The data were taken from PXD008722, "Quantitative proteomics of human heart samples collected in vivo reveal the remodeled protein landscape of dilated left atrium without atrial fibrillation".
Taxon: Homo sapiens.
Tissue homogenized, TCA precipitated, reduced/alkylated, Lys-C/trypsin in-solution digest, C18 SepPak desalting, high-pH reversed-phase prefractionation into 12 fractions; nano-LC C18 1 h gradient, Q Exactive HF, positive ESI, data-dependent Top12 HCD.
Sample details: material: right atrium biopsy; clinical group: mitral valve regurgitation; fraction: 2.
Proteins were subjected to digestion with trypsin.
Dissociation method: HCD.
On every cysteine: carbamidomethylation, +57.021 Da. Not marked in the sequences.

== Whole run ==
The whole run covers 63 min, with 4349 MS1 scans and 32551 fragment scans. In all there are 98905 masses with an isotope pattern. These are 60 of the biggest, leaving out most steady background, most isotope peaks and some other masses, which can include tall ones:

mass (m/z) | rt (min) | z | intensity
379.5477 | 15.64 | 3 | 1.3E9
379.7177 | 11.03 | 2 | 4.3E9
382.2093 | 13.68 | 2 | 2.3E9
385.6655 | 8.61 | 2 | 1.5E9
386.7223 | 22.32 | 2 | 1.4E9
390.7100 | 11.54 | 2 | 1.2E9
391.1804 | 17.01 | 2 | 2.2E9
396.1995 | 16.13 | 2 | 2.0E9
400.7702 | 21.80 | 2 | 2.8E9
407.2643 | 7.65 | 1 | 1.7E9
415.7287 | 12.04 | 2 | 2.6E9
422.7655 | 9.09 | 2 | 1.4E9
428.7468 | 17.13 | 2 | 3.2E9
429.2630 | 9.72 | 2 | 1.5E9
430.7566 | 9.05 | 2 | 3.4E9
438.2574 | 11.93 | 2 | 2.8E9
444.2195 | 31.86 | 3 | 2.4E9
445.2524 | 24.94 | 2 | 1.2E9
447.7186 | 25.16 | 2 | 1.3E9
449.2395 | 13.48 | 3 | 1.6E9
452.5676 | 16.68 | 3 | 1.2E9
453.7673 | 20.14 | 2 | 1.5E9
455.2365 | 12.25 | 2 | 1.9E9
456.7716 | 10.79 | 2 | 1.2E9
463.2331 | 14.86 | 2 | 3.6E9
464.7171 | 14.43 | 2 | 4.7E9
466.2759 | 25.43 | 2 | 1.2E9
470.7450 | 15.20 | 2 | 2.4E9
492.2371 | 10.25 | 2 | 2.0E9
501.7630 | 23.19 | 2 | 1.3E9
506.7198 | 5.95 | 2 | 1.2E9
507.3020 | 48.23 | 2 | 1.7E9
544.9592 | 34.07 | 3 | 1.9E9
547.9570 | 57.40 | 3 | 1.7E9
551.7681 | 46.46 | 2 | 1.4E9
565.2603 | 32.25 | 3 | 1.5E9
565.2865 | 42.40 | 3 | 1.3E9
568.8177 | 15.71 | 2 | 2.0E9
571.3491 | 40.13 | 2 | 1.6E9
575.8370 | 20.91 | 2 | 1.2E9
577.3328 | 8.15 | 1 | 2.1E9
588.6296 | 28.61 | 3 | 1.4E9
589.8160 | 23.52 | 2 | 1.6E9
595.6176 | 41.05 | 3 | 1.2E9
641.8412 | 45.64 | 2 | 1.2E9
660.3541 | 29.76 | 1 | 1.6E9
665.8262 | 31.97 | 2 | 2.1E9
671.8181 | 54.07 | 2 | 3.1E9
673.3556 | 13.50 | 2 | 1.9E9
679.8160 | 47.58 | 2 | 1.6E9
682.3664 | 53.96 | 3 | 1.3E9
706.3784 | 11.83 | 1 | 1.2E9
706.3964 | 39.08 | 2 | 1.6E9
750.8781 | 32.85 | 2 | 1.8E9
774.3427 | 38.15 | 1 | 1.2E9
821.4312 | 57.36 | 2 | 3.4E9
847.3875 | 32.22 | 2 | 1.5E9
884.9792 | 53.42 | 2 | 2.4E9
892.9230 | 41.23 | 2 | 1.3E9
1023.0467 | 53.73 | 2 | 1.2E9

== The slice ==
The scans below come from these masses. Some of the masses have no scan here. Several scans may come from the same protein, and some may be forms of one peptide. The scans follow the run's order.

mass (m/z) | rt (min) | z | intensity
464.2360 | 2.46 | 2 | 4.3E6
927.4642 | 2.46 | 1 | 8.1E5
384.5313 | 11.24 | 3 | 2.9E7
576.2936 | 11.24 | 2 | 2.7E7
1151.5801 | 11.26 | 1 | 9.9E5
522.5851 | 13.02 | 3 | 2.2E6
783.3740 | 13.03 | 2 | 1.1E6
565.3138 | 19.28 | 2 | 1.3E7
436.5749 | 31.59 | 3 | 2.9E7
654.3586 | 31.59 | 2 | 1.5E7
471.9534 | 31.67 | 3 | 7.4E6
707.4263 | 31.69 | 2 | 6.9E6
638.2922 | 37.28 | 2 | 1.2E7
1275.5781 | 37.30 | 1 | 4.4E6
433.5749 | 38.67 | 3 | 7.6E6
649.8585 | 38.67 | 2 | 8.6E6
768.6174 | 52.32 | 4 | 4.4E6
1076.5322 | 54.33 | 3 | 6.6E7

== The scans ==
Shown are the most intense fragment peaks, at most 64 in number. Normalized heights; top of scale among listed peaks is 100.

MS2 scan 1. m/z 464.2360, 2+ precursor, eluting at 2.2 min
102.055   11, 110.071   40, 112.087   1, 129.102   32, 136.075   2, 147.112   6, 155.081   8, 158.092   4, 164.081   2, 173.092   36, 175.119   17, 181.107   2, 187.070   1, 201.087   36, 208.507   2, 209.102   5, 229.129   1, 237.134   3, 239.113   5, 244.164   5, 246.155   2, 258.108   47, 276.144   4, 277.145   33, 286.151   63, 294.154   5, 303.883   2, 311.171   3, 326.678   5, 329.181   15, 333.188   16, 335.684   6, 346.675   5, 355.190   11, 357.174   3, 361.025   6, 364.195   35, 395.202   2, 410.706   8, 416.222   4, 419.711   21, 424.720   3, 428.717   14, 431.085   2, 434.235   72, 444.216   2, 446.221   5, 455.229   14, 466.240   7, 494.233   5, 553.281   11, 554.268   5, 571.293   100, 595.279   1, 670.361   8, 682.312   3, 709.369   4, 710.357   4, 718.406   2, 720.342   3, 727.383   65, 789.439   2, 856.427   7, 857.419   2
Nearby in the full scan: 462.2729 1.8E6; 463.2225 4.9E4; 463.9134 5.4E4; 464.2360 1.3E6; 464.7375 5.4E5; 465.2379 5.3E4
Peak assignments: {"175.119": "y1 +R", "246.155": "y2 +A", "333.188": "y3 +S", "434.235": "y4 +T", "571.293": "y5 +H", "286.151": "y5^2", "670.361": "y6 +V", "335.684": "y6^2", "727.383": "y7 +G", "364.195": "y7^2", "856.427": "y8 +E", "428.717": "y8^2", "201.087": "b2 +AE", "258.108": "b3 +G", "357.174": "b4 +V", "494.233": "b5 +H", "595.279": "b6 +T", "682.312": "b7 +S", "158.092": "y1-NH3", "229.129": "y2-NH3", "416.222": "y4-H2O", "553.281": "y5-H2O", "554.268": "y5-NH3", "277.145": "y5-H2O^2", "326.678": "y6-H2O^2", "709.369": "y7-H2O", "710.357": "y7-NH3", "355.190": "y7-H2O^2", "419.711": "y8-H2O^2", "173.092": "a2", "329.181": "a4", "466.240": "a5", "455.229": "p-H2O^2", "187.070": "EG internal", "237.134": "VH internal", "239.113": "HT internal", "294.154": "GVH internal", "395.202": "GVHT internal", "102.055": "imm E", "110.071": "imm H", "112.087": "imm R-NH3"}
Top hit: AEGVHTSAR (99%)

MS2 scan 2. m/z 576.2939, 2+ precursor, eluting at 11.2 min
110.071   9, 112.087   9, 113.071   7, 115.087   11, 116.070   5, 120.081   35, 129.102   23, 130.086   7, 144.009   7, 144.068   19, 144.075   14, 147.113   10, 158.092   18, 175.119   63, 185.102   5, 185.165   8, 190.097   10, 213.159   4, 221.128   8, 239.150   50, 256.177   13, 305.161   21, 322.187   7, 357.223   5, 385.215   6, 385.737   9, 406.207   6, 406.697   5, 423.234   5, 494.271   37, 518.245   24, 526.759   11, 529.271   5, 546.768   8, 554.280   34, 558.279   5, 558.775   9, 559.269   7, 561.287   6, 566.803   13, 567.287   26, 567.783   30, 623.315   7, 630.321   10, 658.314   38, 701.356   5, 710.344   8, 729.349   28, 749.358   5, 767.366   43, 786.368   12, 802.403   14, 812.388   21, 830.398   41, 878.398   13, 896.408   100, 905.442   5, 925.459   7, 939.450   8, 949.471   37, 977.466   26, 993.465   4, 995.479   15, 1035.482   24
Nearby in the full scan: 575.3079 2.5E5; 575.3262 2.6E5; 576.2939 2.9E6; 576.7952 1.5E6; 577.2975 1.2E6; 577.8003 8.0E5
Peak assignments: {"175.119": "y1 +R", "322.187": "y2 +F", "423.234": "y3 +T", "494.271": "y4 +A", "623.315": "y5 +E", "710.344": "y6 +S", "767.366": "y7 +G", "896.408": "y8 +E", "526.759": "y9^2 +R", "256.177": "b2 +VR", "385.215": "b3 +E", "529.271": "b5 +GS", "658.314": "b6 +E", "729.349": "b7 +A", "830.398": "b8 +T", "977.466": "b9 +F", "158.092": "y1-NH3", "305.161": "y2-NH3", "406.207": "y3-NH3", "749.358": "y7-H2O", "878.398": "y8-H2O", "1035.482": "y9-NH3", "518.245": "y9-NH3^2", "239.150": "b2-NH3", "812.388": "b8-H2O", "406.697": "b8-H2O^2", "357.223": "a3", "630.321": "a6", "701.356": "a7", "802.403": "a8", "949.471": "a9", "567.287": "p-H2O^2", "567.783": "p-NH3^2", "112.087": "imm R-NH3", "120.081": "imm F"}
Top hit: VREGSEATFR (99%)

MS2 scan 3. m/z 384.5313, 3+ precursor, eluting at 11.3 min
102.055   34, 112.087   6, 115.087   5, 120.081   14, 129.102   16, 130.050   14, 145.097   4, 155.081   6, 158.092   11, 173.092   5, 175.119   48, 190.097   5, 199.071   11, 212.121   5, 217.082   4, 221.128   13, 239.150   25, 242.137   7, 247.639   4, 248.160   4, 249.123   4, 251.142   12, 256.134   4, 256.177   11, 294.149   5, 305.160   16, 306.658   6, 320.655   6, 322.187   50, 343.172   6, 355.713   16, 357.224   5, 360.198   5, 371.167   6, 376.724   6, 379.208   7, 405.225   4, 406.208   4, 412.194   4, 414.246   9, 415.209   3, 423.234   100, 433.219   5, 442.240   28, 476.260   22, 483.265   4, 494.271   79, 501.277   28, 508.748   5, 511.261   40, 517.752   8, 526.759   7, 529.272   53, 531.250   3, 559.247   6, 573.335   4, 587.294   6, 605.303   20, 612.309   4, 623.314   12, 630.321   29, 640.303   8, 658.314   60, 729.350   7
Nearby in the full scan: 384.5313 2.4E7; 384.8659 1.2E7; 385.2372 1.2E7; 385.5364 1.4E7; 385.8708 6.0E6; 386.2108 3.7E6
The same neutral mass as scan 2, in a different charge state and at about the same time. Recurring here: that scan's b6, b7, y1, y2, y3, y4, y5 and y9^2.
Peak assignments: {"175.119": "y1 +R", "322.187": "y2 +F", "423.234": "y3 +T", "212.121": "y3^2", "494.271": "y4 +A", "247.639": "y4^2", "623.314": "y5 +E", "526.759": "y9^2", "256.177": "b2 +VR", "442.240": "b4 +EG", "529.272": "b5 +S", "658.314": "b6 +E", "729.350": "b7 +A", "158.092": "y1-NH3", "305.160": "y2-NH3", "405.225": "y3-H2O", "406.208": "y3-NH3", "476.260": "y4-H2O", "605.303": "y5-H2O", "517.752": "y9-H2O^2", "239.150": "b2-NH3", "120.081": "b2-NH3^2", "511.261": "b5-H2O", "256.134": "b5-H2O^2", "640.303": "b6-H2O", "320.655": "b6-H2O^2", "357.224": "a3", "414.246": "a4", "501.277": "a5", "630.321": "a6", "145.097": "AT-CO internal", "155.081": "AT-H2O internal", "173.092": "AT internal", "199.071": "SE-H2O internal", "217.082": "SE internal", "221.128": "TF-CO internal", "249.123": "TF internal", "343.172": "REG internal", "102.055": "imm E", "112.087": "imm R-NH3"}
Top hit: VREGSEATFR (99%)

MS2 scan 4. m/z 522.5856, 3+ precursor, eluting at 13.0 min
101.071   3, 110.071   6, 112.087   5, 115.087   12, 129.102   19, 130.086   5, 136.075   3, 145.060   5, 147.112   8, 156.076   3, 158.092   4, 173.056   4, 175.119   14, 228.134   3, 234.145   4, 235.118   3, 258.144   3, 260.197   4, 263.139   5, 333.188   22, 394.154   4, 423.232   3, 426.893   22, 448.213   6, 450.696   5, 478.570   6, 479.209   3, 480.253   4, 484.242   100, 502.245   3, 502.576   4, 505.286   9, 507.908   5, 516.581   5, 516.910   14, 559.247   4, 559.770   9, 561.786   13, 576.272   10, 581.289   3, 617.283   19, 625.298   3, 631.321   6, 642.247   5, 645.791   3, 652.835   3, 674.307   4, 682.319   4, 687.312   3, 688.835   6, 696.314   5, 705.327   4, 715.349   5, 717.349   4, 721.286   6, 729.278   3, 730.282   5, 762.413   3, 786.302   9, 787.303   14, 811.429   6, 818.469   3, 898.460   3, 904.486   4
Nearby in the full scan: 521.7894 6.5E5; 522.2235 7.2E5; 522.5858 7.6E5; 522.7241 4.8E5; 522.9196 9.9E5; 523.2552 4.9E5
Peak assignments: {"175.119": "y1 +R", "333.188": "y3 +GT", "448.213": "y4 +D", "576.272": "y5 +Q", "423.232": "y7^2 +LR", "480.253": "y8^2 +N", "561.786": "y9^2 +Y", "426.893": "y10^3 +R", "484.242": "y12^3 +GD", "173.056": "b2 +DG", "721.286": "b6", "559.770": "b9^2 +LRQ", "617.283": "b10^2 +D", "645.791": "b11^2 +G", "696.314": "b12^2 +T", "158.092": "y1-NH3", "559.247": "y5-NH3", "715.349": "y6-NH3", "631.321": "y10-NH3^2", "688.835": "y11-NH3^2", "717.349": "y12-NH3^2", "687.312": "b12-H2O^2", "145.060": "a2", "516.581": "p-H2O^3", "516.910": "p-NH3^3", "101.071": "imm Q", "112.087": "imm R-NH3", "136.075": "imm Y"}
Top hit: DGDRYNLRQDGTR (99%)

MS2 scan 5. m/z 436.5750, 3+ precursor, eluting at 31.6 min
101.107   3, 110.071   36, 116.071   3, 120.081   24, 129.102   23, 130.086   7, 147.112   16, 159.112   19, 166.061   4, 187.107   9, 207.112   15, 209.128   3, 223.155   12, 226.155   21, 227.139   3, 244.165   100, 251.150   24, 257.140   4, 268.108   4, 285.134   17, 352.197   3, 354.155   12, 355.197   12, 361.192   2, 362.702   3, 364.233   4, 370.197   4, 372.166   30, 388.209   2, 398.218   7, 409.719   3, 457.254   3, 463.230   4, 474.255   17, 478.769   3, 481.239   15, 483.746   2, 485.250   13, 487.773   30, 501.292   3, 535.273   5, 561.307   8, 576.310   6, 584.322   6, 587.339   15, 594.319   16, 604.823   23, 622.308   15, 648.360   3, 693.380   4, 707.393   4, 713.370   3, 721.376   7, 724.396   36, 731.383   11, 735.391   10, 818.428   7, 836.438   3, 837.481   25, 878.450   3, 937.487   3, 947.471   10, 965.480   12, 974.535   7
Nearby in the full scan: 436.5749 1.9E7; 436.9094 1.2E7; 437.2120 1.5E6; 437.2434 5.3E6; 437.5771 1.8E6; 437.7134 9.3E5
Peak assignments: {"147.112": "y1 +K", "244.165": "y2 +P", "474.255": "y4 +TE", "587.339": "y5 +I", "724.396": "y6 +H", "362.702": "y6^2", "837.481": "y7 +L", "974.535": "y8 +H", "487.773": "y8^2", "561.307": "y9^2 +F", "604.823": "y10^2 +S", "187.107": "b2 +VS", "584.322": "b5 +FHL", "721.376": "b6 +H", "361.192": "b6^2", "129.102": "y1-H2O", "130.086": "y1-NH3", "226.155": "y2-H2O", "227.139": "y2-NH3", "355.197": "y3-H2O", "478.769": "y8-H2O^2", "159.112": "a2", "693.380": "a6", "223.155": "HL-CO internal", "251.150": "HL internal", "257.140": "FH-CO internal", "285.134": "FH internal", "352.197": "HIT internal", "354.155": "SFH-H2O internal", "364.233": "LHI internal", "372.166": "SFH internal", "388.209": "HLH internal", "398.218": "FHL internal", "481.239": "HITE internal", "485.250": "SFHL internal", "501.292": "HLHI internal", "535.273": "FHLH internal", "101.107": "imm K", "110.071": "imm H", "120.081": "imm F"}
Top hit: VSFHLHITEPK (99%)

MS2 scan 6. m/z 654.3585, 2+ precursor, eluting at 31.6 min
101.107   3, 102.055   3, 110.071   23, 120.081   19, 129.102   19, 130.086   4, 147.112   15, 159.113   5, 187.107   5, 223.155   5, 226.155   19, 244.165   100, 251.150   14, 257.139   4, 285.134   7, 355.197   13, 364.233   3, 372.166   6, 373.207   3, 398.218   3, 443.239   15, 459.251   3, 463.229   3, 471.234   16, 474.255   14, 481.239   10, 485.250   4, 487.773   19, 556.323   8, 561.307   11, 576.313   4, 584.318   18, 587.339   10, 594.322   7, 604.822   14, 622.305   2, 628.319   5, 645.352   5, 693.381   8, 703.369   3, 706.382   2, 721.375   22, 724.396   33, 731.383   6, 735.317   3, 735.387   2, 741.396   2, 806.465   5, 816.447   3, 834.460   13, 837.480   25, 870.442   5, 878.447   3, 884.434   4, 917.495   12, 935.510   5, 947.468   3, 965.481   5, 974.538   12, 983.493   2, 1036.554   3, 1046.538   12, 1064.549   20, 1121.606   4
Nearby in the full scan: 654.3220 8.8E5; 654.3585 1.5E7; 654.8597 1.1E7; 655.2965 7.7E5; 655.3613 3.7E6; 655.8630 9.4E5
The same neutral mass as scan 5, in a different charge state and at about the same time. Shared peaks include scan 5's y4, y5, y6, y7, y8, y8^2, y9^2 and y10^2.
Peak assignments: {"147.112": "y1 +K", "244.165": "y2 +P", "373.207": "y3 +E", "474.255": "y4 +T", "587.339": "y5 +I", "724.396": "y6 +H", "837.480": "y7 +L", "974.538": "y8 +H", "487.773": "y8^2", "1121.606": "y9 +F", "561.307": "y9^2", "604.822": "y10^2 +S", "187.107": "b2 +VS", "471.234": "b4 +FH", "584.318": "b5 +L", "721.375": "b6 +H", "834.460": "b7 +I", "935.510": "b8 +T", "1064.549": "b9 +E", "129.102": "y1-H2O", "130.086": "y1-NH3", "226.155": "y2-H2O", "355.197": "y3-H2O", "706.382": "y6-H2O", "703.369": "b6-H2O", "816.447": "b7-H2O", "917.495": "b8-H2O", "459.251": "b8-H2O^2", "1046.538": "b9-H2O", "159.113": "a2", "443.239": "a4", "556.323": "a5", "693.381": "a6", "806.465": "a7", "1036.554": "a9", "645.352": "p-H2O^2", "223.155": "HL-CO internal", "251.150": "HL internal", "257.139": "FH-CO internal", "285.134": "FH internal", "364.233": "LHI internal", "372.166": "SFH internal", "398.218": "FHL internal", "481.239": "HITE internal", "485.250": "SFHL internal", "101.107": "imm K", "102.055": "imm E", "110.071": "imm H", "120.081": "imm F"}
Top hit: VSFHLHITEPK (99%)

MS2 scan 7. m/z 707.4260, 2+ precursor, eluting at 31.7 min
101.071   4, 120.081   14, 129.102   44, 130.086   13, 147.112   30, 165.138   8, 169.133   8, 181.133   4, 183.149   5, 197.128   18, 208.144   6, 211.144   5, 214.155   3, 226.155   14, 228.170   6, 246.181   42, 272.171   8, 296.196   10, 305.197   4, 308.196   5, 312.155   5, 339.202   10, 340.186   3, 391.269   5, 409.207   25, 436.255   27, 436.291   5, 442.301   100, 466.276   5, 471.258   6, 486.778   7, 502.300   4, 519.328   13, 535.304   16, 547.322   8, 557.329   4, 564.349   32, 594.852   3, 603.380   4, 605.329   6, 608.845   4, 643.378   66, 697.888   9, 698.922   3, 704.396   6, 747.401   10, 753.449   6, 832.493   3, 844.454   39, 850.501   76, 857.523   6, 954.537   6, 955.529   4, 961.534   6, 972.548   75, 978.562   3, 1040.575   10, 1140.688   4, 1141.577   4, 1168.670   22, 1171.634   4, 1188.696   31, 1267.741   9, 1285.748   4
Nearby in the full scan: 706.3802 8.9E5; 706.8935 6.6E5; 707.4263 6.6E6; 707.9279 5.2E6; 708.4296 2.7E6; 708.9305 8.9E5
Peak assignments: {"147.112": "y1 +K", "246.181": "y2 +V", "442.301": "y4 +PV", "557.329": "y5 +D", "753.449": "y7 +PV", "850.501": "y8 +P", "978.562": "y9 +Q", "1188.696": "y11 +PL", "594.852": "y11^2", "1285.748": "y12 +P", "643.378": "y12^2", "226.155": "b2 +KP", "436.291": "b4 +PL", "564.349": "b5 +Q", "857.523": "b8 +PPV", "972.548": "b9 +D", "486.778": "b9^2", "535.304": "b10^2 +P", "1168.670": "b11 +V", "1267.741": "b12 +V", "129.102": "y1-H2O", "130.086": "y1-NH3", "228.170": "y2-H2O", "832.493": "y8-H2O", "961.534": "y9-NH3", "208.144": "b2-H2O", "305.197": "b3-H2O", "547.322": "b5-NH3", "954.537": "b9-H2O", "955.529": "b9-NH3", "169.133": "PV-CO internal", "183.149": "PL-CO internal", "197.128": "PV internal", "211.144": "PL internal", "296.196": "PVV internal", "308.196": "PPL internal", "312.155": "PVD internal", "339.202": "PLQ internal", "409.207": "PPVD internal", "436.255": "PPLQ internal", "605.329": "PPVDPV internal", "101.071": "imm Q"}
Top hit: KPPLQPPVDPVVK (99%)

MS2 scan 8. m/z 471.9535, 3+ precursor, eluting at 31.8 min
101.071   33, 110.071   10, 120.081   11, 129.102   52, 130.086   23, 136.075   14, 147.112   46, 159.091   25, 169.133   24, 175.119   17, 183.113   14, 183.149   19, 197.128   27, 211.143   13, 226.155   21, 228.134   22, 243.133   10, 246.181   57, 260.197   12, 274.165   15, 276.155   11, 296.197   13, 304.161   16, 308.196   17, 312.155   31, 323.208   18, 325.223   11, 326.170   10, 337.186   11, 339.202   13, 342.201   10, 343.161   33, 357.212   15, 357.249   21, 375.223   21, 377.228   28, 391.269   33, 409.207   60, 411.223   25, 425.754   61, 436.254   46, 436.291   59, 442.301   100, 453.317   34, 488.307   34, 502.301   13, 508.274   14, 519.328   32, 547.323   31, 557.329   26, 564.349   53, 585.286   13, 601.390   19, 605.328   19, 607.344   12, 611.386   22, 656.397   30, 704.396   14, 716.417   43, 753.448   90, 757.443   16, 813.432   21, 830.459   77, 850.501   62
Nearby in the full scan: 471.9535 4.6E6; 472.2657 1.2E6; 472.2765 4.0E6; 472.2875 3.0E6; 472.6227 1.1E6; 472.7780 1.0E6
The same neutral mass as scan 7, in a different charge state and at about the same time. The peaks in common include scan 7's b4, b5, y1, y2, y4, y5, y7 and y8.
Peak assignments: {"147.112": "y1 +K", "246.181": "y2 +V", "442.301": "y4 +PV", "557.329": "y5 +D", "656.397": "y6 +V", "753.448": "y7 +P", "377.228": "y7^2", "850.501": "y8 +P", "425.754": "y8^2", "226.155": "b2 +KP", "323.208": "b3 +P", "436.291": "b4 +L", "564.349": "b5 +Q", "129.102": "y1-H2O", "130.086": "y1-NH3", "547.323": "b5-NH3", "274.165": "b5-NH3^2", "296.197": "PVV internal", "308.196": "PPL internal", "312.155": "PVD internal", "339.202": "PLQ internal", "409.207": "PPVD internal", "411.223": "VDPV internal", "436.254": "PPLQ internal", "508.274": "PVDPV internal", "605.328": "PPVDPV internal", "607.344": "PVDPVV internal", "101.071": "imm Q"}
Top hit: KPPLQPPVDPVVK (99%)

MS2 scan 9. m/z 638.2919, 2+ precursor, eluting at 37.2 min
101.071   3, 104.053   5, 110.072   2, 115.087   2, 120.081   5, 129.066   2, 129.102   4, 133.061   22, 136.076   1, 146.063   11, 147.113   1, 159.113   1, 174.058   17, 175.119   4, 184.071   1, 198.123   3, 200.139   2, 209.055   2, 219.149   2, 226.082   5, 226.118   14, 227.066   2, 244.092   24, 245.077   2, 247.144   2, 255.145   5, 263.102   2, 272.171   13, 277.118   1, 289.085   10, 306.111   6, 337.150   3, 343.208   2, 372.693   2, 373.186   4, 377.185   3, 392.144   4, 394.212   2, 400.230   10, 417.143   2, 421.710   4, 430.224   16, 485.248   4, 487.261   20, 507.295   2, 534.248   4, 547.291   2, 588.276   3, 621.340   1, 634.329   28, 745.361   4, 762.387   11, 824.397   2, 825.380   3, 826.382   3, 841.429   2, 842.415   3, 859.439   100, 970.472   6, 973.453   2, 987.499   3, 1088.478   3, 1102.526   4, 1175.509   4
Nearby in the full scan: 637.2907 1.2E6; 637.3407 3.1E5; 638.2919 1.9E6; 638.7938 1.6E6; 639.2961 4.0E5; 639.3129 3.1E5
Peak assignments: {"175.119": "y1 +R", "272.171": "y2 +P", "343.208": "y3 +A", "400.230": "y4 +G", "487.261": "y5 +S", "634.329": "y6 +F", "762.387": "y7 +Q", "859.439": "y8 +P", "430.224": "y8^2", "987.499": "y9 +Q", "1102.526": "y10 +D", "174.058": "b1 +(ac)-M", "289.085": "b2 +D", "417.143": "b3 +Q", "255.145": "y2-NH3", "745.361": "y7-NH3", "372.693": "y7-H2O^2", "373.186": "y7-NH3^2", "841.429": "y8-H2O", "842.415": "y8-NH3", "421.710": "y8-NH3^2", "970.472": "y9-NH3", "485.248": "y9-H2O^2", "146.063": "a1", "129.066": "GA internal", "198.123": "QP-CO internal", "226.118": "QP internal", "244.092": "DQ internal", "588.276": "PQFSGA internal", "101.071": "imm Q", "104.053": "imm M", "120.081": "imm F"}
Top hit: (ac)-MDQPQFSGAPR (99%)

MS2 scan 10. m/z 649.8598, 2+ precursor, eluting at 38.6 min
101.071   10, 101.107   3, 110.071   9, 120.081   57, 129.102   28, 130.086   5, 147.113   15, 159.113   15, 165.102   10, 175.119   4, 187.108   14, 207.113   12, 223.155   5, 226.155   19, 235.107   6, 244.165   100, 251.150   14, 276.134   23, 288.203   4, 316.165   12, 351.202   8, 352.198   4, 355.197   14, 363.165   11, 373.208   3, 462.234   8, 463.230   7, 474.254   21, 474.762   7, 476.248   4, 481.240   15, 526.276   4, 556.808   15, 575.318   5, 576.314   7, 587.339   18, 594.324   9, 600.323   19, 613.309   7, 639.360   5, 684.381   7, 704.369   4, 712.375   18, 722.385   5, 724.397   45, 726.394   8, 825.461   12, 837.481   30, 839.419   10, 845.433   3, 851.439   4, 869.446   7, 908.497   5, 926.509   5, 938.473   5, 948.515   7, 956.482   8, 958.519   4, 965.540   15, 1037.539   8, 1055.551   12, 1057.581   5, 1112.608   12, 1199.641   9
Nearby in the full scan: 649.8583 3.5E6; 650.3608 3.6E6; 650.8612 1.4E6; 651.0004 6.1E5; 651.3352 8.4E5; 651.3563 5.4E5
Peak assignments: {"147.113": "y1 +K", "244.165": "y2 +P", "373.208": "y3 +E", "474.254": "y4 +T", "587.339": "y5 +I", "724.397": "y6 +H", "837.481": "y7 +L", "965.540": "y8 +Q", "1112.608": "y9 +F", "556.808": "y9^2", "1199.641": "y10 +S", "600.323": "y10^2", "187.108": "b2 +VS", "462.234": "b4 +FQ", "575.318": "b5 +L", "712.375": "b6 +H", "825.461": "b7 +I", "926.509": "b8 +T", "1055.551": "b9 +E", "129.102": "y1-H2O", "130.086": "y1-NH3", "226.155": "y2-H2O", "355.197": "y3-H2O", "948.515": "y8-NH3", "474.762": "y8-NH3^2", "316.165": "b3-H2O", "908.497": "b8-H2O", "1037.539": "b9-H2O", "159.113": "a2", "684.381": "a6", "207.113": "SF-CO internal", "223.155": "LH-CO internal", "235.107": "SF internal", "251.150": "LH internal", "276.134": "FQ internal", "352.198": "HIT internal", "363.165": "SFQ internal", "476.248": "SFQL internal", "481.240": "HITE internal", "526.276": "FQLH internal", "101.071": "imm Q", "101.107": "imm K", "110.071": "imm H", "120.081": "imm F"}
Top hit: VSFQLHITEPK (99%)

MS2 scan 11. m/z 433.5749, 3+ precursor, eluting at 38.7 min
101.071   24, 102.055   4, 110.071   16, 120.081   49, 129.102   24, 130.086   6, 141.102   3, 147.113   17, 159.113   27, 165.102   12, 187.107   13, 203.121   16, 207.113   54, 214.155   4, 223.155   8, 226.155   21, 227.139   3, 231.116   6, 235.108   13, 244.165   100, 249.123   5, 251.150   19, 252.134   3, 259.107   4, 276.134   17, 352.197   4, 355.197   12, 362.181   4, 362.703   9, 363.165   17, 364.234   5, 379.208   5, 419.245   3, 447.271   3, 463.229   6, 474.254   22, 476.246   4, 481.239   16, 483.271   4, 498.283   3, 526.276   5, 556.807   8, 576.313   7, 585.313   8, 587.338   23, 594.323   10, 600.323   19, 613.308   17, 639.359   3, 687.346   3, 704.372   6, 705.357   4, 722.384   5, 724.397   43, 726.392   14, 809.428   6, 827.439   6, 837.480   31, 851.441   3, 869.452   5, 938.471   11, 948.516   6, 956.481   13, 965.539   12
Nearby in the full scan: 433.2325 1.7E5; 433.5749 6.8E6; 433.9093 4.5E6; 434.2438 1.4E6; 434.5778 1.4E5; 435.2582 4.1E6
The same neutral mass as scan 10, in a different charge state and at about the same time. Shared peaks include scan 10's y2, y4, y5, y6, y7, y8, y9^2 and y10^2.
Peak assignments: {"147.113": "y1 +K", "244.165": "y2 +P", "474.254": "y4 +TE", "587.338": "y5 +I", "724.397": "y6 +H", "362.703": "y6^2", "837.480": "y7 +L", "419.245": "y7^2", "965.539": "y8 +Q", "483.271": "y8^2", "556.807": "y9^2 +F", "600.323": "y10^2 +S", "187.107": "b2 +VS", "129.102": "y1-H2O", "130.086": "y1-NH3", "226.155": "y2-H2O", "227.139": "y2-NH3", "355.197": "y3-H2O", "948.516": "y8-NH3", "159.113": "a2", "207.113": "SF-CO internal", "223.155": "LH-CO internal", "235.108": "SF internal", "251.150": "LH internal", "276.134": "FQ internal", "352.197": "HIT internal", "363.165": "SFQ internal", "364.234": "LHI internal", "379.208": "QLH internal", "476.246": "SFQL internal", "481.239": "HITE internal", "526.276": "FQLH internal", "101.071": "imm Q", "102.055": "imm E", "110.071": "imm H", "120.081": "imm F"}
Top hit: VSFQLHITEPK (99%)

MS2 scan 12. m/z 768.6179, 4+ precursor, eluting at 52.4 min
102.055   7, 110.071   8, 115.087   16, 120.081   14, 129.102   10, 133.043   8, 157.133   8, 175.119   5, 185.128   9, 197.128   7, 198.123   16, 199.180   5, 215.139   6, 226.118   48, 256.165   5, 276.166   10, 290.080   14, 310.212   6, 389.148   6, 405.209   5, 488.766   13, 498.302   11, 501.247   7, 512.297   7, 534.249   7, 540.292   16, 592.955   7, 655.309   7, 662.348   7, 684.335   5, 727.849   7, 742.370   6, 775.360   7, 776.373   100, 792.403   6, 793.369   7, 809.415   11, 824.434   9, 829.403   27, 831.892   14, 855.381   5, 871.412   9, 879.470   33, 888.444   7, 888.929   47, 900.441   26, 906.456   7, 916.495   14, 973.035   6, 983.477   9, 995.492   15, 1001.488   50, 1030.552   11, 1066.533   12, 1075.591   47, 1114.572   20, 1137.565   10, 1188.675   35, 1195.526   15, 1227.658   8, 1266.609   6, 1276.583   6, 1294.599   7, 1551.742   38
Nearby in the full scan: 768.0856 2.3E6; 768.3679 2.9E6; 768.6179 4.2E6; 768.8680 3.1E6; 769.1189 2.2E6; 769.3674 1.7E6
Peak assignments: {"175.119": "y1 +R", "276.166": "y2 +T", "405.209": "y3 +E", "534.249": "y4 +E", "662.348": "y5 +K", "809.415": "y6 +F", "995.492": "y7 +W", "1066.533": "y8 +A", "1137.565": "y9 +A", "1266.609": "y10 +E", "684.335": "y11^2 +T", "727.849": "y12^2 +S", "1551.742": "y13 +P", "776.373": "y13^2", "888.929": "y15^2 +PQ", "592.955": "y15^3", "793.369": "b7", "906.456": "b8 +L", "1195.526": "b10 +CE", "1294.599": "b11 +V", "831.892": "y14-NH3^2", "775.360": "b7-H2O", "888.444": "b8-H2O", "1276.583": "b11-H2O", "102.055": "a1", "197.128": "VP internal", "198.123": "PQ-CO internal", "226.118": "PQ internal", "290.080": "CE internal", "389.148": "CEV internal", "120.081": "imm F", "133.043": "imm C(cam)"}
Top hit: EKESATFLCEVPQPSTEAAWFKEETR picked at isotope +1 (99%)

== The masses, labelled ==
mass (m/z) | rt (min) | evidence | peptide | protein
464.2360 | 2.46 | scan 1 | AEGVHTSAR | OBSCN
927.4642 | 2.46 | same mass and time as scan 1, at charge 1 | AEGVHTSAR | OBSCN
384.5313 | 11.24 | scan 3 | VREGSEATFR | OBSCN
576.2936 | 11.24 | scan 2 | VREGSEATFR | OBSCN
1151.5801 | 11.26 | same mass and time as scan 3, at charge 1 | VREGSEATFR | OBSCN
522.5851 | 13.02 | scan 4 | DGDRYNLRQDGTR | a variant or close relative of OBSCN
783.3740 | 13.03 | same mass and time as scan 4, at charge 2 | DGDRYNLRQDGTR | a variant or close relative of OBSCN
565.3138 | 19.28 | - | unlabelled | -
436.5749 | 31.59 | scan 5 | VSFHLHITEPK | OBSCN
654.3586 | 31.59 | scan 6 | VSFHLHITEPK | OBSCN
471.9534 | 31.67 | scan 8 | KPPLQPPVDPVVK | OBSCN
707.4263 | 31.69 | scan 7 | KPPLQPPVDPVVK | OBSCN
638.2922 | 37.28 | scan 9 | (ac)-MDQPQFSGAPR | OBSCN
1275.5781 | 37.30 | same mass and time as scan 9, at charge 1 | (ac)-MDQPQFSGAPR | OBSCN
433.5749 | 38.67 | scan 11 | VSFQLHITEPK | OBSCN
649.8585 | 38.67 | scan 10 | VSFQLHITEPK | OBSCN
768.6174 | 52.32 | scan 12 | EKESATFLCEVPQPSTEAAWFKEETR picked at isotope +1 | OBSCN
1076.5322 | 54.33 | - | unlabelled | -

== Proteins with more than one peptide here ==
- Scans 1, 2, 3, 4, 5, 6, 7, 8, 9, 10, 11 and 12: 8 peptides of Obscurin (OBSCN, Q5VST9) or of its close relatives.